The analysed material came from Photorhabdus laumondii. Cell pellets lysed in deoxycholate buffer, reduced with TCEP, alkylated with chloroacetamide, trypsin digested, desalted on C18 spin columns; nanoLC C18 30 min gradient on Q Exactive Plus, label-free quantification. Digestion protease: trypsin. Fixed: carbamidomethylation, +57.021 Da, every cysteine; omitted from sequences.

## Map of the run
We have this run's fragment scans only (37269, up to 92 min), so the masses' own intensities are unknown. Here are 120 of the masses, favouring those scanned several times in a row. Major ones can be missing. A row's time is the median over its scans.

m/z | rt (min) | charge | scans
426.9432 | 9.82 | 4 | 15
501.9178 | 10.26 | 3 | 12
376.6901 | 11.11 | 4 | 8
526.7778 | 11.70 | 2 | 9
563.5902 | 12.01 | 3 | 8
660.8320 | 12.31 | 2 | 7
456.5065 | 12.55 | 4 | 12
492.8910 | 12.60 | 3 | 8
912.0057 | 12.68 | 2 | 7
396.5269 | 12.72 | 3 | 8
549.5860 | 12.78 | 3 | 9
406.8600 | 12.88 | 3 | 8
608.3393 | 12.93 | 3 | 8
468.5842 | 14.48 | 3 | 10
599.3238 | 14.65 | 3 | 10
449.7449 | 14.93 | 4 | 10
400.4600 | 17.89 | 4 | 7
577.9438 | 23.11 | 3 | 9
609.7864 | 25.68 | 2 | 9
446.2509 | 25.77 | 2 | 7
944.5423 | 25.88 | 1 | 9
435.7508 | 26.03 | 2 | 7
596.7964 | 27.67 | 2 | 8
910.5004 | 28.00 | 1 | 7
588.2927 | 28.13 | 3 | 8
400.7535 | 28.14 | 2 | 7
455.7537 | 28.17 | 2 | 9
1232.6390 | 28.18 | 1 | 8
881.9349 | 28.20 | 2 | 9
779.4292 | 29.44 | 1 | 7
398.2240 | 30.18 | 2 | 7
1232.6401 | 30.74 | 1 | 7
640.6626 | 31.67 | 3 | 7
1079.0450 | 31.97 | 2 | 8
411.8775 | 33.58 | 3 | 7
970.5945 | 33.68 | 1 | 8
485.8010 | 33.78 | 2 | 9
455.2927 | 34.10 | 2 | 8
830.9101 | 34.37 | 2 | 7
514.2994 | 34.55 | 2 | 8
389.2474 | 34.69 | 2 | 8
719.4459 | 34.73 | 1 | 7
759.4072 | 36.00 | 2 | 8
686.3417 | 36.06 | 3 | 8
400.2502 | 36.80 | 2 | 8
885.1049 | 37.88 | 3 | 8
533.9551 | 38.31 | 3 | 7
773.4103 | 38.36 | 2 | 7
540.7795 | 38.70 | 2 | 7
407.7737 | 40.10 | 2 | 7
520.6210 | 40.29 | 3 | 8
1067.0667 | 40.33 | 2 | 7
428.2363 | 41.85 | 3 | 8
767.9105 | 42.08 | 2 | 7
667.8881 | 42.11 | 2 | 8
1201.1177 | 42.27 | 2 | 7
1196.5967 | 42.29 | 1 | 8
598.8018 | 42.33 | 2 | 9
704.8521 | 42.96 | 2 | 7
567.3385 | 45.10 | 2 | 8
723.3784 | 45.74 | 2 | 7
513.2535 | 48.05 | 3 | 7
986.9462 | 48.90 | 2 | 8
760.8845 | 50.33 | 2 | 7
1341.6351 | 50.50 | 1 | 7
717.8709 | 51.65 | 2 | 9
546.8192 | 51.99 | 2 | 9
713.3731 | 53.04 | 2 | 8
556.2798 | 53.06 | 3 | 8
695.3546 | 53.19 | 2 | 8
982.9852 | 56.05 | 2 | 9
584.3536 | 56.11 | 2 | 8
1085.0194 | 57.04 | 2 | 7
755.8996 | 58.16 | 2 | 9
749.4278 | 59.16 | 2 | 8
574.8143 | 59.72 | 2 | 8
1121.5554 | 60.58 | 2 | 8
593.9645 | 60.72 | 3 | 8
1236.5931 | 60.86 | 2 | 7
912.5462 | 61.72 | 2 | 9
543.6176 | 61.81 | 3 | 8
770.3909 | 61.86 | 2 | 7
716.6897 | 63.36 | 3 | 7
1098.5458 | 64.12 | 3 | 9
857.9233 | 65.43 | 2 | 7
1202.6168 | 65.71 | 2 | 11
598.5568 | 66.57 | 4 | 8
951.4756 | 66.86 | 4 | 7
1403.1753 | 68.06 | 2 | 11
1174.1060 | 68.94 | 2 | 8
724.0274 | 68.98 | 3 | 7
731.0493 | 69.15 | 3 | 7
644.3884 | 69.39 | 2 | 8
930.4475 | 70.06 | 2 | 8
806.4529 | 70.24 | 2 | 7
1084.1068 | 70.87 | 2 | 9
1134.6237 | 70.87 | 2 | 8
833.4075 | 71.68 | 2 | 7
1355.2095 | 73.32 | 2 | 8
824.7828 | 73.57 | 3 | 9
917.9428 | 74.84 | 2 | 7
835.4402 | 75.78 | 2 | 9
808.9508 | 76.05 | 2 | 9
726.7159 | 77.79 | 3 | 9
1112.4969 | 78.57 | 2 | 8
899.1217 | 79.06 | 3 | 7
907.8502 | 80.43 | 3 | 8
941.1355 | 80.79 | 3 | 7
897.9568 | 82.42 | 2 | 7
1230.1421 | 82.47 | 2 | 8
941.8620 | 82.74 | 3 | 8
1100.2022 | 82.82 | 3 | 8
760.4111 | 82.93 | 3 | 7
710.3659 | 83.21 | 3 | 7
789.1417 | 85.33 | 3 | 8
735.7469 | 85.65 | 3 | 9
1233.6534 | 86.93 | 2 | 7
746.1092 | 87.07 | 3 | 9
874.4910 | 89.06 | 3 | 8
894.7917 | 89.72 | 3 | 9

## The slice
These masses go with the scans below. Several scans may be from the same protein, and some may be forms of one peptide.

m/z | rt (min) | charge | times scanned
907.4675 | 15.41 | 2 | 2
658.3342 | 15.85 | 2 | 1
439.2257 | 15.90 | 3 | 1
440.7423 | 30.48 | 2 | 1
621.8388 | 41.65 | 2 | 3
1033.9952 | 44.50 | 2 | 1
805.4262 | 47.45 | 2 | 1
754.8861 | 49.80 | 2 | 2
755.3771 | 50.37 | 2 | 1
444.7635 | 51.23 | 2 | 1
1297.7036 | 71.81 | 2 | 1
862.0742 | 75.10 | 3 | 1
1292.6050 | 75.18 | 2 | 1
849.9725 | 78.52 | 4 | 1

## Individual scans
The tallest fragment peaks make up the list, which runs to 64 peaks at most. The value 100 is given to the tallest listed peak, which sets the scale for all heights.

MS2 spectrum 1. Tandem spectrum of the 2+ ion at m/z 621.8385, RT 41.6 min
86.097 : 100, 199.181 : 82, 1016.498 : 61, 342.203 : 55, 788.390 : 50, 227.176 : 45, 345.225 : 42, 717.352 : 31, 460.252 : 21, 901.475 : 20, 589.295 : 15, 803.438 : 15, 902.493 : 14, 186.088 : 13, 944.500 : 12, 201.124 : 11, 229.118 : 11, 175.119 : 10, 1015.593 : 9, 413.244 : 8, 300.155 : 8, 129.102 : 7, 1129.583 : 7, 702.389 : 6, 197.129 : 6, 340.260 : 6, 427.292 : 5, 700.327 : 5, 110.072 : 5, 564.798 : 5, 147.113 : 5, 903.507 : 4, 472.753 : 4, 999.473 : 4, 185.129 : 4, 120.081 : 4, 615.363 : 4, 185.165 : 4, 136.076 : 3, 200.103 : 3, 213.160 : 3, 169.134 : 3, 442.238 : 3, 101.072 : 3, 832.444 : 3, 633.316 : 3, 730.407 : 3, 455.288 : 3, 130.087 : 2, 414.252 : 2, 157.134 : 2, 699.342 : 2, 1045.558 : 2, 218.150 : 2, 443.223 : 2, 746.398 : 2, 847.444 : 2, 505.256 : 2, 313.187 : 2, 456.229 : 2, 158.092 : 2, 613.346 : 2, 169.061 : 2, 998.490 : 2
Interpreted peaks: -
Best match: none found

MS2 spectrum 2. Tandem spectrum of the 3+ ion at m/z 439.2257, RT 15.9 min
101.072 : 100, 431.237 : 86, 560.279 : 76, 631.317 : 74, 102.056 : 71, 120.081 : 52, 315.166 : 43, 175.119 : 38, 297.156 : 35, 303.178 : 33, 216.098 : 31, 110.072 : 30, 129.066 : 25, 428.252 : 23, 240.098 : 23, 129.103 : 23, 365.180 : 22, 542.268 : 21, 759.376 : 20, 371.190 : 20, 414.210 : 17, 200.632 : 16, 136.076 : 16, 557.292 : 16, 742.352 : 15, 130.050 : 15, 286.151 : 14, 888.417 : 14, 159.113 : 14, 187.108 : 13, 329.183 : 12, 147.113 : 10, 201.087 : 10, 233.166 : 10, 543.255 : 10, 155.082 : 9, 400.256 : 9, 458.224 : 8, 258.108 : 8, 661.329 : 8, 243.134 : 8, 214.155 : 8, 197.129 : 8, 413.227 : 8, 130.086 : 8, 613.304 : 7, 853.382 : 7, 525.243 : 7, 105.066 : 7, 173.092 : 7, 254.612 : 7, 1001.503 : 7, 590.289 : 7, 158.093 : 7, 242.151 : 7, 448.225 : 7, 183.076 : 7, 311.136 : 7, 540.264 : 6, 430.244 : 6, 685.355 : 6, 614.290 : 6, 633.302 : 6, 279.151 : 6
Interpreted peaks: y1 (175.119); y2 (303.178); y3 (431.237); y4 (560.279); y5 (631.317); y6 (759.376); y7 (888.417); y8 (1001.503); b2 (187.108); b3 (315.166); b4 (428.252); b5 (557.292); b6 (685.355); y1-17 (158.093); y2-17 (286.151); y3-18 (413.227); y3-17 (414.210); y4-18 (542.268); y4-17 (543.255); y5-18 (613.304); y5-17 (614.290); y6-17 (742.352); y6-18(2+) (371.190); b3-18 (297.156); b5-17 (540.264); a2 (159.113); a4 (400.256); int(AE-28) (173.092); int(AE-18) (183.076); int(AE) (201.087); int(QI-28) (214.155); int(SQ) (216.098); int(EQ-18) (240.098); int(QI) (242.151); int(IE) (243.134); int(EQ) (258.108); int(SQI) (329.183); int(SQIE) (458.224); imm. Q (101.072); imm. E (102.056)
Best match: VSQIEQAEQQR
Confidence in the match: 99%
Source protein: Tail fiber assembly protein (GPY51_08200, A0A6L9JI42)

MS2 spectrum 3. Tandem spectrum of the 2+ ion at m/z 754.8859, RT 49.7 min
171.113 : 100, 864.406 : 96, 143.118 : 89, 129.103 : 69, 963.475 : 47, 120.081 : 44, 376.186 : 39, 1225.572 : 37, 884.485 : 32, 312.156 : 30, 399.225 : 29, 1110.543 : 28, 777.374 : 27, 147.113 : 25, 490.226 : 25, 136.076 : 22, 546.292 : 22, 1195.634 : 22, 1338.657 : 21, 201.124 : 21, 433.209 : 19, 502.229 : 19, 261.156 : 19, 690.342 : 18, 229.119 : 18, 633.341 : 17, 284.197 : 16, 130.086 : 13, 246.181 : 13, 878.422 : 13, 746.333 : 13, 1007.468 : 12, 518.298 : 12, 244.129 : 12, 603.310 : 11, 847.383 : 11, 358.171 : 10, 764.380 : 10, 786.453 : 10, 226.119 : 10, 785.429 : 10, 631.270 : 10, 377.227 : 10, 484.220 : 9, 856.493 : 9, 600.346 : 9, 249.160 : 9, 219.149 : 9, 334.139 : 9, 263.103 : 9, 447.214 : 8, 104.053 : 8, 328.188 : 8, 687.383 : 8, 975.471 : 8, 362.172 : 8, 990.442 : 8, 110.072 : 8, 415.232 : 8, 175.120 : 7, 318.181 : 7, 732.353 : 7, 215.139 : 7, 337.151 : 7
Interpreted peaks: y2 (261.156); y3 (376.186); y4 (490.226); y5 (603.310); y6 (690.342); y7 (777.374); y8 (864.406); y9 (963.475); y10 (1110.543); y11 (1225.572); y12 (1338.657); b2 (171.113); b3 (284.197); b4 (399.225); b5 (546.292); y2-17 (244.129); y3-18 (358.171); y8-17 (847.383); a2 (143.118); a5 (518.298); int(SL) (201.124); int(LD) (229.119); int(DF) (263.103); int(VLD) (328.188); int(DFV) (362.172); imm. F (120.081)
Best match: AVLDFVSSSLNDKN
Confidence in the match: 99%
Source protein: Uncharacterized protein (GPY51_13160, A0A6L9JSQ2)

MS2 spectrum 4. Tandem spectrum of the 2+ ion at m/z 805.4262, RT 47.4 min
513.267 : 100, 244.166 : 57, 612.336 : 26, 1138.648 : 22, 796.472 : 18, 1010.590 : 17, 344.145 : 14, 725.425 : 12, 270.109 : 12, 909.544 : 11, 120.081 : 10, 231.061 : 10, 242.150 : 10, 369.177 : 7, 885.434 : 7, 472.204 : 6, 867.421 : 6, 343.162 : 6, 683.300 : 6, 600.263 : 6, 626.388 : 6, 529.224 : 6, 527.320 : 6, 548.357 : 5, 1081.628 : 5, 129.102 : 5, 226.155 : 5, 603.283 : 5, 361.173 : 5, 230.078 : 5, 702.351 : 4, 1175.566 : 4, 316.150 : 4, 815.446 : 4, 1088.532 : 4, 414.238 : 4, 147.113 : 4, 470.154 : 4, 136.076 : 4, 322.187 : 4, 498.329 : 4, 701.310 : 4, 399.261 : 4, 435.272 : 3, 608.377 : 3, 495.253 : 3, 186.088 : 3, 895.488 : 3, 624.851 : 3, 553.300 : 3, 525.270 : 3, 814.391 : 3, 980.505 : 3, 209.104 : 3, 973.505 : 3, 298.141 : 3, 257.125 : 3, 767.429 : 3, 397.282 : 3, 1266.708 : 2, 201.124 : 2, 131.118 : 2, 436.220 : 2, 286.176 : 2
Interpreted peaks: -
Best match: unidentified
Part of the spectrum fits: AHLILPASSFAESDGTLVNQEGR (3+), giving b2 (209.104); b3 (322.187); b4 (435.272); b5 (548.357); y5 (603.283); y6 (702.351); y7 (815.446); y9 (973.505); y10 (1088.532); y11 (1175.566)

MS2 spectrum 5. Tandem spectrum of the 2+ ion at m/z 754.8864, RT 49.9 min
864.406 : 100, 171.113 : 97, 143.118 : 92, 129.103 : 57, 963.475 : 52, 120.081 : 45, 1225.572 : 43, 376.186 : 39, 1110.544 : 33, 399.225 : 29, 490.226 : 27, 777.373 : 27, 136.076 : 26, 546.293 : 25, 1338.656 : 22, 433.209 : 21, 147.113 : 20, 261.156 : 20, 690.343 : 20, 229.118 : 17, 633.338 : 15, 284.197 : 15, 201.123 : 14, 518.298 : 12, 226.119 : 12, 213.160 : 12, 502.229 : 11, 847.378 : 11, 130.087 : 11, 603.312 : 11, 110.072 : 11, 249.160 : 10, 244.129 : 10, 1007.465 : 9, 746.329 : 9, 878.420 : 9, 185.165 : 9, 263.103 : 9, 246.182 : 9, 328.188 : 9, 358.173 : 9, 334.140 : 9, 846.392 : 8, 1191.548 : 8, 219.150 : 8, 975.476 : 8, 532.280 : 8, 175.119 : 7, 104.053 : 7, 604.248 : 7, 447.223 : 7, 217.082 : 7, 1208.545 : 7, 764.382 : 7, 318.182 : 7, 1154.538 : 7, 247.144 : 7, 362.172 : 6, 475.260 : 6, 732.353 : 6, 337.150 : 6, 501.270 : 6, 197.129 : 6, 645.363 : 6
Same precursor as scan 3 and at about the same time. The peaks in common include scan 3's y5, y6, y7, y8, y9, y10, y11 and y12.
Interpreted peaks: y2 (261.156); y3 (376.186); y4 (490.226); y5 (603.312); y6 (690.343); y7 (777.373); y8 (864.406); y9 (963.475); y10 (1110.544); y11 (1225.572); y12 (1338.656); b2 (171.113); b3 (284.197); b4 (399.225); b5 (546.293); b6 (645.363); y2-17 (244.129); y3-18 (358.173); y8-18 (846.392); y8-17 (847.378); y11-17 (1208.545); a2 (143.118); a5 (518.298); int(VL-28) (185.165); int(SL) (201.123); int(VL) (213.160); int(FV-28) (219.150); int(LD) (229.118); int(FV) (247.144); int(DF) (263.103); int(VLD) (328.188); int(DFV) (362.172); int(VLDF) (475.260); imm. F (120.081)
Best match: AVLDFVSSSLNDKN
Confidence in the match: 99%
Source protein: Uncharacterized protein (GPY51_13160, A0A6L9JSQ2)

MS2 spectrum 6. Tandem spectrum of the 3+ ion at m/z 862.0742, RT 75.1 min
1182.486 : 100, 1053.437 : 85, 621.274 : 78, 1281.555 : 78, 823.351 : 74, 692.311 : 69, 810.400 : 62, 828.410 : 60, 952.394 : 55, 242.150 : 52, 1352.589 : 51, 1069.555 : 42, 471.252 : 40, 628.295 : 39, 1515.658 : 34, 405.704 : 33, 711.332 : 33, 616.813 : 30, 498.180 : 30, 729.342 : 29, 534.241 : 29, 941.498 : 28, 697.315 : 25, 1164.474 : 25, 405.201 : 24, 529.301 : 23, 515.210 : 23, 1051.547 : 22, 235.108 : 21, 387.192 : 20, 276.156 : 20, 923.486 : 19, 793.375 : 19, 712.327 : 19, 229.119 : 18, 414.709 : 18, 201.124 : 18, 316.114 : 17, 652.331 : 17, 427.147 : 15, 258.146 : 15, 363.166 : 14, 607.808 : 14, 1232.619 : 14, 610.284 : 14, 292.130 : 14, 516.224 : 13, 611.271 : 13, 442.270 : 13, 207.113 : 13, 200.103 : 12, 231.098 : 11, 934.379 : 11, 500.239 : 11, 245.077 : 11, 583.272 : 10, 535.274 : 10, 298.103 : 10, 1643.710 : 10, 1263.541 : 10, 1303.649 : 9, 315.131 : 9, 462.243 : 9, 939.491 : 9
Interpreted peaks: y2 (276.156); y3 (405.201); y4 (534.241); y5 (621.274); y6 (692.311); y7 (823.351); y8 (952.394); y9 (1053.437); y10 (1182.486); y11 (1281.555); y12 (1352.589); y13 (1515.658); y14 (1643.710); b2 (200.103); b3 (315.131); b5 (515.210); b6 (628.295); b7 (729.342); b8 (828.410); b9 (941.498); b10 (1069.555); b11 (1232.619); b12 (1303.649); y2-18 (258.146); y3-18 (387.192); y4-18 (516.224); y8-18 (934.379); y10-18 (1164.474); y11-18 (1263.541); b3-17 (298.103); b4-17 (427.147); b5-17 (498.180); b6-18 (610.284); b6-17 (611.271); b7-18 (711.332); b8-18 (810.400); b9-18 (923.486); b10-18 (1051.547); int(TV) (201.124); int(YA-28) (207.113); int(VE) (229.119); int(ET) (231.098); int(YA) (235.108); int(LQ) (242.150); int(DE) (245.077); int(QY) (292.130); int(ADE) (316.114); int(QYA) (363.166); int(TVLQ) (442.270); int(QYAV) (462.243); b7-18 13C (712.327)
Best match: QADEAITVLQYAVETEMASEEEK
Confidence in the match: 99%
Source protein: Tail fiber assembly protein (GPY51_08200, A0A6L9JI42)

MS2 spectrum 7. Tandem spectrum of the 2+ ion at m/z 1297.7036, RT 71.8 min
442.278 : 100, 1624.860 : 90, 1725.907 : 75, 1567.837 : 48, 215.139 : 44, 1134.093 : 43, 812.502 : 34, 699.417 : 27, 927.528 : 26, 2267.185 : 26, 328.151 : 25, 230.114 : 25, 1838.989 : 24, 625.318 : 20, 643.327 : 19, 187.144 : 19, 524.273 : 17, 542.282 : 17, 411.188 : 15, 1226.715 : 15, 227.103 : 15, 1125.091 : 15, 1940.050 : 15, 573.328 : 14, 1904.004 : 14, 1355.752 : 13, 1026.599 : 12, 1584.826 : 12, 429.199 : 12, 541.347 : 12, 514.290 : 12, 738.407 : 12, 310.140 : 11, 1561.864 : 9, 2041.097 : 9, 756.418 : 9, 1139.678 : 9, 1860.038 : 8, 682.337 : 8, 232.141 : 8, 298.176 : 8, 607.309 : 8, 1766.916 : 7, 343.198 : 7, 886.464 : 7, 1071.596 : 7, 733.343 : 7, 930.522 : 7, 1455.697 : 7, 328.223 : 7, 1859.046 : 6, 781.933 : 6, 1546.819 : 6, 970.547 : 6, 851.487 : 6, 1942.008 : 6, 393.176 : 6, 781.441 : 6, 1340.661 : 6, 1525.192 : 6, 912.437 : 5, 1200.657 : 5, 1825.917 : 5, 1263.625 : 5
Interpreted peaks: y2 (232.141); y4 (442.278); y5 (541.347); y7 (699.417); y8 (812.502); y9 (927.528); y10 (1026.599); y11 (1139.678); y12 (1226.715); y13 (1355.752); y15 (1567.837); y16 (1624.860); y17 (1725.907); y18 (1838.989); y19 (1940.050); y20 (2041.097); y22 (2267.185); y22(2+) (1134.093); b2 (215.139); b3 (328.223); b7 (756.418); b9 (970.547); y22-18(2+) (1125.091); b7-18 (738.407); b8-18 (851.487); a2 (187.144); int(PE) (227.103); int(TVP) (298.176); int(PET-18) (310.140); int(PET) (328.151); int(PETT) (429.199); int(PETTL) (542.282); int(PETTLT) (643.327)
Best match: TLIPETTLTGPDESLVDLGTVPLGR
Confidence in the match: 99%
Source protein: Chorismate pyruvate-lyase (ubiC, Q7MZB5)

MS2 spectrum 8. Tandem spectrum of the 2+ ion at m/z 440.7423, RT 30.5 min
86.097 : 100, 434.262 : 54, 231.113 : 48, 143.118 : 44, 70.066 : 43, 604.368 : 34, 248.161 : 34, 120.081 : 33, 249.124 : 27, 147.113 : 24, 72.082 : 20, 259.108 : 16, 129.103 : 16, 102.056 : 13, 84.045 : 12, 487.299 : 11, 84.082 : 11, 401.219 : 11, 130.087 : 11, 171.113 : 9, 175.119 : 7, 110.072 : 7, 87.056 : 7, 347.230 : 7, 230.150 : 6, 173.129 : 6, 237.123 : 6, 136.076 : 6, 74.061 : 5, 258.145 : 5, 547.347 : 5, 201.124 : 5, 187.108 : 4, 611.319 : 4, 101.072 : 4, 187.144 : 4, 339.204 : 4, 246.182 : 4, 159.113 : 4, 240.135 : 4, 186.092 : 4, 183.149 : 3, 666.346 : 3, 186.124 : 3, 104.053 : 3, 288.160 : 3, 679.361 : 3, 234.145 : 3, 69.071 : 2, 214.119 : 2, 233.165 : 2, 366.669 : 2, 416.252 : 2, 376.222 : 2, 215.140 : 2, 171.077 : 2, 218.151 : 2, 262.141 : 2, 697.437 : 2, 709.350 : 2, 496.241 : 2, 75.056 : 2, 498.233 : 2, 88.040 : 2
Interpreted peaks: y1 (147.113); y2 (248.161); y3 (347.230); y4 (434.262); y5 (547.347); y6 (604.368); y7(2+) (376.222); y1-18 (129.103); y1-17 (130.087); y2-18 (230.150); y4-18 (416.252); b2-18 (259.108); a1 (102.056); a2 (249.124); int(GI-28) (143.118); int(SV-28) (159.113); int(GI) (171.113); int(IS-28) (173.129); int(SV) (187.108); int(IS) (201.124); int(GIS-18) (240.135); int(GIS) (258.145); int(SVT) (288.160); imm. V (72.082); imm. T (74.061); imm. E-18 (84.045); imm. K-17 (84.082); imm. L/I (86.097); imm. F (120.081)
Best match: EFGISVTK
Confidence in the match: 99%
Source protein: Uncharacterized protein (GPY51_13160, A0A6L9JSQ2)

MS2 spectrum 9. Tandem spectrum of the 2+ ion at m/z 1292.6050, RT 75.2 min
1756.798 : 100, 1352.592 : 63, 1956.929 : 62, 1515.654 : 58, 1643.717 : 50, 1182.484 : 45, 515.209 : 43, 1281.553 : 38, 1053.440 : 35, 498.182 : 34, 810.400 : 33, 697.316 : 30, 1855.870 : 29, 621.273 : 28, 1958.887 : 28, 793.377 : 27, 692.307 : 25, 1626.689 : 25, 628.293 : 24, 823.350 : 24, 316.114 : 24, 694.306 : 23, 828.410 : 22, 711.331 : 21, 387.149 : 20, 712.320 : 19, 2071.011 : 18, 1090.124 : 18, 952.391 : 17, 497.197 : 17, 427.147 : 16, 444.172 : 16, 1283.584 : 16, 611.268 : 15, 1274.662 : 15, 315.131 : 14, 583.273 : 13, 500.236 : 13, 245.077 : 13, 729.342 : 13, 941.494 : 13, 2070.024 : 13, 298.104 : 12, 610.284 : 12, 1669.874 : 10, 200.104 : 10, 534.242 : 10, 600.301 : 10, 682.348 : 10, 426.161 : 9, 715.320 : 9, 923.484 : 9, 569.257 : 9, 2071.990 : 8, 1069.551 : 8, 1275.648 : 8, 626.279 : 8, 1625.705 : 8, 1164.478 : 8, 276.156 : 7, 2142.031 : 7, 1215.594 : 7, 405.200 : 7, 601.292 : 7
The same neutral mass as scan 6, in a different charge state and at about the same time. Shared peaks include that scan's y7, y8, y9, y10, y11, y12, y13 and y14.
Interpreted peaks: y2 (276.156); y3 (405.200); y4 (534.242); y5 (621.273); y6 (692.307); y7 (823.350); y8 (952.391); y9 (1053.440); y10 (1182.484); y11 (1281.553); y12 (1352.592); y13 (1515.654); y14 (1643.717); y15 (1756.798); y16 (1855.870); y17 (1956.929); y18 (2070.024); b2 (200.104); b3 (315.131); b4 (444.172); b5 (515.209); b6 (628.293); b7 (729.342); b8 (828.410); b9 (941.494); b10 (1069.551); y10-18 (1164.478); y14-18 (1625.705); y14-17 (1626.689); b3-17 (298.104); b4-18 (426.161); b4-17 (427.147); b5-18 (497.197); b5-17 (498.182); b6-18 (610.284); b6-17 (611.268); b7-18 (711.331); b7-17 (712.320); b8-18 (810.400); b9-18 (923.484); b11-17 (1215.594); a6 (600.301); parent-18(2+) (1283.584); int(DE) (245.077); int(ADE) (316.114); int(ADEA) (387.149); y18 13C (2071.011); y18 13C2 (2071.990)
Best match: QADEAITVLQYAVETEMASEEEK
Confidence in the match: 99%
Source protein: Tail fiber assembly protein (GPY51_08200, A0A6L9JI42)

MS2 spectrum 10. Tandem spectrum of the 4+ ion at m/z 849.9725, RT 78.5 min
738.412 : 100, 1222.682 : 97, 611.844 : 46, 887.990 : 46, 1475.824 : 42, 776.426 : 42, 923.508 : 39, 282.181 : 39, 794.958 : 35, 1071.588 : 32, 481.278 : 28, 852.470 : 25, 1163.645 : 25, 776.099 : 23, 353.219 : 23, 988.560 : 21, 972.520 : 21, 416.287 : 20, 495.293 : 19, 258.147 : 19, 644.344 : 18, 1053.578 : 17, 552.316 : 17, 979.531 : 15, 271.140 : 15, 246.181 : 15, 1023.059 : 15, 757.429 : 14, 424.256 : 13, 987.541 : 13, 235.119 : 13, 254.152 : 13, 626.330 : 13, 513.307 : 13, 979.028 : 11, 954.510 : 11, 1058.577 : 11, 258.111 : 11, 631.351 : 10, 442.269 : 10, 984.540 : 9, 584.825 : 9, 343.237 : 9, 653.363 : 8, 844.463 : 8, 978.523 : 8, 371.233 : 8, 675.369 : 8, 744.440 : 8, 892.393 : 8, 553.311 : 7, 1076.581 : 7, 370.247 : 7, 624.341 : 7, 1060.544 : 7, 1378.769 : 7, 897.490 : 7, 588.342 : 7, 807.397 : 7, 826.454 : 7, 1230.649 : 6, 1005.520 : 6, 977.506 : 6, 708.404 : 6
Interpreted peaks: -
Best match: unassigned
Part of the spectrum fits: SLGLAAMLSAGVPLAAQAADLPGVPHVITSGNAVVK (4+), giving y2 (246.181); b3 (258.147); b4 (371.233); y4 (416.287); b5 (442.269); b6 (513.307); b7 (644.344); b8 (757.429); b9 (844.463); b11 (972.520); b12 (1071.588)

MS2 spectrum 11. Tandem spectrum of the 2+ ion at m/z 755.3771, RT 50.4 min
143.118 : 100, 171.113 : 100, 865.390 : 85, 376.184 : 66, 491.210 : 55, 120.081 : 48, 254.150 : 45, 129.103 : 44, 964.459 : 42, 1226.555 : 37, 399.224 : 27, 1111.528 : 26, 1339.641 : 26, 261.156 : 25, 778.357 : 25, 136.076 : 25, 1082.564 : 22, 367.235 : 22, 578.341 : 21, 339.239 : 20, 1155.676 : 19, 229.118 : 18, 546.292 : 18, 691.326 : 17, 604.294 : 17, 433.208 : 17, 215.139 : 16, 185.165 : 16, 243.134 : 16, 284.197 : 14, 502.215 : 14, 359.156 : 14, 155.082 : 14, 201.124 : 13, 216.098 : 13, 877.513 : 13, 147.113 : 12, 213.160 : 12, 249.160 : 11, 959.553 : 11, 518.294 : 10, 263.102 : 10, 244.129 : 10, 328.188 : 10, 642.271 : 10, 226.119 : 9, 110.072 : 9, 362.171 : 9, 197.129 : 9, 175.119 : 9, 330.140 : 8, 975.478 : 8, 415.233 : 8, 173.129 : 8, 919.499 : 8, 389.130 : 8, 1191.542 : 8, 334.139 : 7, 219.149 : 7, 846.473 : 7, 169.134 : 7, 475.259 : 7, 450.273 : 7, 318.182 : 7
Against scan 5, this peptide measures about 0.98 Da heavier. The peaks in common include that scan's b2, b3, b4, b5, y2 and y3. Moved by the same mass: scan 5's y4 to 491.210, y5 to 604.294, y6 to 691.326, y7 to 778.357, y8 to 865.390.
Interpreted peaks: y2 (261.156); y3 (376.184); y4 (491.210); y5 (604.294); y6 (691.326); y7 (778.357); y8 (865.390); y9 (964.459); y10 (1111.528); y11 (1226.555); y12 (1339.641); b2 (171.113); b3 (284.197); b4 (399.224); b5 (546.292); y2-17 (244.129); y3-17 (359.156); a2 (143.118); a5 (518.294); int(SL-28) (173.129); int(VL-28) (185.165); int(SL) (201.124); int(VL) (213.160); int(LD) (229.118); int(DF) (263.102); int(VLD) (328.188); int(DFV) (362.171); int(VLDF) (475.259); imm. F (120.081)
Best match: AVLDFVSSSLN[Deamidated]DKN
Confidence in the match: 98%
Source protein: Uncharacterized protein (GPY51_13160, A0A6L9JSQ2)

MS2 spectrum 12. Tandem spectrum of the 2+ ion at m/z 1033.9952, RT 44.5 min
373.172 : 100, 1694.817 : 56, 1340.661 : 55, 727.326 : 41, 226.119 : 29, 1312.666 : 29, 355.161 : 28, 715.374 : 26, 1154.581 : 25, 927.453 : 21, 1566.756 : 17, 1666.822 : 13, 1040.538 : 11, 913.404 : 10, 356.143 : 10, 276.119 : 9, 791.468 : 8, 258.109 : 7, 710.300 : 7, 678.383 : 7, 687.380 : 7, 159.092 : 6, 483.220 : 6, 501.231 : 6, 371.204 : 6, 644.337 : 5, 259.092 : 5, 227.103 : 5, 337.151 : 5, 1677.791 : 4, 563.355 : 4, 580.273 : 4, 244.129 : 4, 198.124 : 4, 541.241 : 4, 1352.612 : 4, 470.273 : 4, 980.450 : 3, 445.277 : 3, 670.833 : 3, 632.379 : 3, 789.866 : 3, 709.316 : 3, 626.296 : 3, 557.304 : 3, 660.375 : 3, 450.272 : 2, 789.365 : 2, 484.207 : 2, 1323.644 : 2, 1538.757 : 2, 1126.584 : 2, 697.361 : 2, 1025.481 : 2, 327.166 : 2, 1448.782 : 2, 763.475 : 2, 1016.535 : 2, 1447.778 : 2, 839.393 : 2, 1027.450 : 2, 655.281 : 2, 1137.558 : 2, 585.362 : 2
Interpreted peaks: y2 (276.119); y3 (373.172); y4 (501.231); y6 (727.326); y7 (913.404); y8 (1027.450); y11 (1352.612); b3 (371.204); b4 (470.273); b5 (557.304); b6 (644.337); b7 (715.374); b9 (927.453); b10 (1040.538); b11 (1154.581); b12 (1340.661); b12(2+) (670.833); b14 (1566.756); b15 (1694.817); y2-18 (258.109); y2-17 (259.092); y3-18 (355.161); y3-17 (356.143); y4-18 (483.220); y4-17 (484.207); y6-18 (709.316); y6-17 (710.300); b7-18 (697.361); b11-17 (1137.558); b12-17 (1323.644); b15-17 (1677.791); b15-17(2+) (839.393); a7 (687.380); a11 (1126.584); a12 (1312.666); a14 (1538.757); a15 (1666.822); parent-17(2+) (1025.481); int(QP-28) (198.124); int(QP) (226.119); int(PE) (227.103); int(WPEQ) (541.241); int(PEQPQ) (580.273); int(PDINW) (626.296); imm. W (159.092)
Best match: RVDVSSAPDINWPEQPQE
Confidence in the match: 99%
Source protein: Tail fiber assembly protein (GPY51_08200, A0A6L9JI42)

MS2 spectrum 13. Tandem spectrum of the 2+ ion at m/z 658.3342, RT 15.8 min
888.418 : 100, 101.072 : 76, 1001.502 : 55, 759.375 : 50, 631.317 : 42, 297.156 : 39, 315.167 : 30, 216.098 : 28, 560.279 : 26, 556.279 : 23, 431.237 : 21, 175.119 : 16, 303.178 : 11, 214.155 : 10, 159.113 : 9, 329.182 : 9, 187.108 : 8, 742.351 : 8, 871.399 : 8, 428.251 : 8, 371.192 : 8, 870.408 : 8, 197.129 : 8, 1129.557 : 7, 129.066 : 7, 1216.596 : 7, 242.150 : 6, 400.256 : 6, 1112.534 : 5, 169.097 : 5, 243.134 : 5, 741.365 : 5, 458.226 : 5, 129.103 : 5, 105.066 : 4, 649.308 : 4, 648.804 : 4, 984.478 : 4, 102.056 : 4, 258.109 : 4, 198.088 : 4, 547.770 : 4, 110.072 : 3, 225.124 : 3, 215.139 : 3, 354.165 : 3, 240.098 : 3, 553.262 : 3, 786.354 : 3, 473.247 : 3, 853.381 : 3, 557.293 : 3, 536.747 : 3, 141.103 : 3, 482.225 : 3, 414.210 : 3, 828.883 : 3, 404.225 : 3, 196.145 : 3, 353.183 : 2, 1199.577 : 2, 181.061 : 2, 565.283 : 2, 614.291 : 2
The same neutral mass as scan 2, at another charge and at about the same time. Shared peaks include that scan's y1, y2, y3, y4, y5, y6, y7 and y8.
Interpreted peaks: y1 (175.119); y2 (303.178); y3 (431.237); y4 (560.279); y5 (631.317); y6 (759.375); y7 (888.418); y8 (1001.502); y9 (1129.557); y9(2+) (565.283); y10 (1216.596); b2 (187.108); b3 (315.167); b4 (428.251); b5 (557.293); y3-17 (414.210); y5-17 (614.291); y6-18 (741.365); y6-17 (742.351); y7-18 (870.408); y7-17 (871.399); y8-17 (984.478); y9-17 (1112.534); y9-18(2+) (556.279); y10-17 (1199.577); b2-18 (169.097); b3-18 (297.156); a2 (159.113); a4 (400.256); int(SQ-18) (198.088); int(QI-28) (214.155); int(IE-28) (215.139); int(SQ) (216.098); int(IE-18) (225.124); int(EQ-18) (240.098); int(QI) (242.150); int(IE) (243.134); int(EQ) (258.109); int(SQI) (329.182); int(QIE-18) (353.183); int(QIE) (371.192); int(SQIE) (458.226); imm. Q (101.072); imm. E (102.056)
Best match: VSQIEQAEQQR
Confidence in the match: 99%
Source protein: Tail fiber assembly protein (GPY51_08200, A0A6L9JI42)

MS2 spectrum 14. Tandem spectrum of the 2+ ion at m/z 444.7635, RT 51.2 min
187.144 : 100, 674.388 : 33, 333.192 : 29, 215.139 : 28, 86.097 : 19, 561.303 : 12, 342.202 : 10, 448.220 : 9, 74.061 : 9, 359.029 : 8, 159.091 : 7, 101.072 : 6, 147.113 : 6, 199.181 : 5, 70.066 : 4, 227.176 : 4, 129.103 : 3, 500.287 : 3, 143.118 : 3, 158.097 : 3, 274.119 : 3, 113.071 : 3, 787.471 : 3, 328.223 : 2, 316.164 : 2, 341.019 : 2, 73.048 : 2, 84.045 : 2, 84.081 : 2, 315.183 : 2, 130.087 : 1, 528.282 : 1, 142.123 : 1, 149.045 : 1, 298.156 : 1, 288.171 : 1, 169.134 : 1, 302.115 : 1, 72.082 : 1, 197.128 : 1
Interpreted peaks: y1 (147.113); y2 (333.192); y3 (448.220); y4 (561.303); y5 (674.388); y6 (787.471); b2 (215.139); b3 (328.223); y1-18 (129.103); y1-17 (130.087); y2-18 (315.183); y2-17 (316.164); b2-18 (197.128); a1 (74.061); a2 (187.144); int(LL-28) (199.181); int(LL) (227.176); int(DW-28) (274.119); int(DW) (302.115); int(LLD) (342.202); int(LLDW) (528.282); imm. K-17 (84.081); imm. L/I (86.097); imm. W (159.091)
Best match: TLLLDWK
Confidence in the match: 99%
Source protein: Tail fiber assembly protein (GPY51_08200, A0A6L9JI42)

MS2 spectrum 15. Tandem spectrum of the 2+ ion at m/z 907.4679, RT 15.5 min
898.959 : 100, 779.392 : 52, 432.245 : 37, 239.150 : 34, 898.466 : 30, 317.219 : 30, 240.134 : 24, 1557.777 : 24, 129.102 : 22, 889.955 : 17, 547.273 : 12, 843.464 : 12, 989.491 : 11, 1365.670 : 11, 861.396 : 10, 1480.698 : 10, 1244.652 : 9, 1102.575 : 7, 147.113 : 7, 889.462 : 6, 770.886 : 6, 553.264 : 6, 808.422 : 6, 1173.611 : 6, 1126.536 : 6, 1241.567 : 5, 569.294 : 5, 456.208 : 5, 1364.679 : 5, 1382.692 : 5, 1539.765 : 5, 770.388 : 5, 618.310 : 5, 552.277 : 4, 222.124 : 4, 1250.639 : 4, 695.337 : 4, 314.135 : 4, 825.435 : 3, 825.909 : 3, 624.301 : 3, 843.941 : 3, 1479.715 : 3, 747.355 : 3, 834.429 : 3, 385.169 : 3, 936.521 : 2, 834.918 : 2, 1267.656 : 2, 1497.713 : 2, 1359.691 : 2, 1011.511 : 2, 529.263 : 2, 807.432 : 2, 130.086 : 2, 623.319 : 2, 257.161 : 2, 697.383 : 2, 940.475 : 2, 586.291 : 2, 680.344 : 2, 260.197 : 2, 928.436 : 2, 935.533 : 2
Interpreted peaks: -
Best match: unassigned

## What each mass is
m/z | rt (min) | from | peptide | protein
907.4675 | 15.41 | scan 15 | unknown | -
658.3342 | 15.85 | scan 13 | VSQIEQAEQQR | Tail fiber assembly protein (A0A6L9JI42)
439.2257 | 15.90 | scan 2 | VSQIEQAEQQR | Tail fiber assembly protein (A0A6L9JI42)
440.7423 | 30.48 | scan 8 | EFGISVTK | Uncharacterized protein (A0A6L9JSQ2)
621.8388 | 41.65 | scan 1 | unknown | -
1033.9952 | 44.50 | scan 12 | RVDVSSAPDINWPEQPQE | Tail fiber assembly protein (A0A6L9JI42)
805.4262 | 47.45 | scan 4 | unknown | -
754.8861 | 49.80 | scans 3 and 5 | AVLDFVSSSLNDKN | Uncharacterized protein (A0A6L9JSQ2)
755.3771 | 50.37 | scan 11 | AVLDFVSSSLN[Deamidated]DKN | Uncharacterized protein (A0A6L9JSQ2)
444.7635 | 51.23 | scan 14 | TLLLDWK | Tail fiber assembly protein (A0A6L9JI42)
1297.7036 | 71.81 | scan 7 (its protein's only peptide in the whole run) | TLIPETTLTGPDESLVDLGTVPLGR | ubiC (rests on one peptide)
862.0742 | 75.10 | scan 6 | QADEAITVLQYAVETEMASEEEK | Tail fiber assembly protein (A0A6L9JI42)
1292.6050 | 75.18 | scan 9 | QADEAITVLQYAVETEMASEEEK | Tail fiber assembly protein (A0A6L9JI42)
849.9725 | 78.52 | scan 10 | unknown | -

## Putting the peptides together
- Scans 2, 6, 9, 12, 13 and 14: 4 peptides of Tail fiber assembly protein (GPY51_08200, A0A6L9JI42). These scans cover residues 138-148, 154-183 and 191-208 of its 208 residues.
- Scans 3, 5, 8 and 11: 2 peptides of Uncharacterized protein (GPY51_13160, A0A6L9JSQ2). These scans cover residues 51-58 and 69-82 of its 82 residues.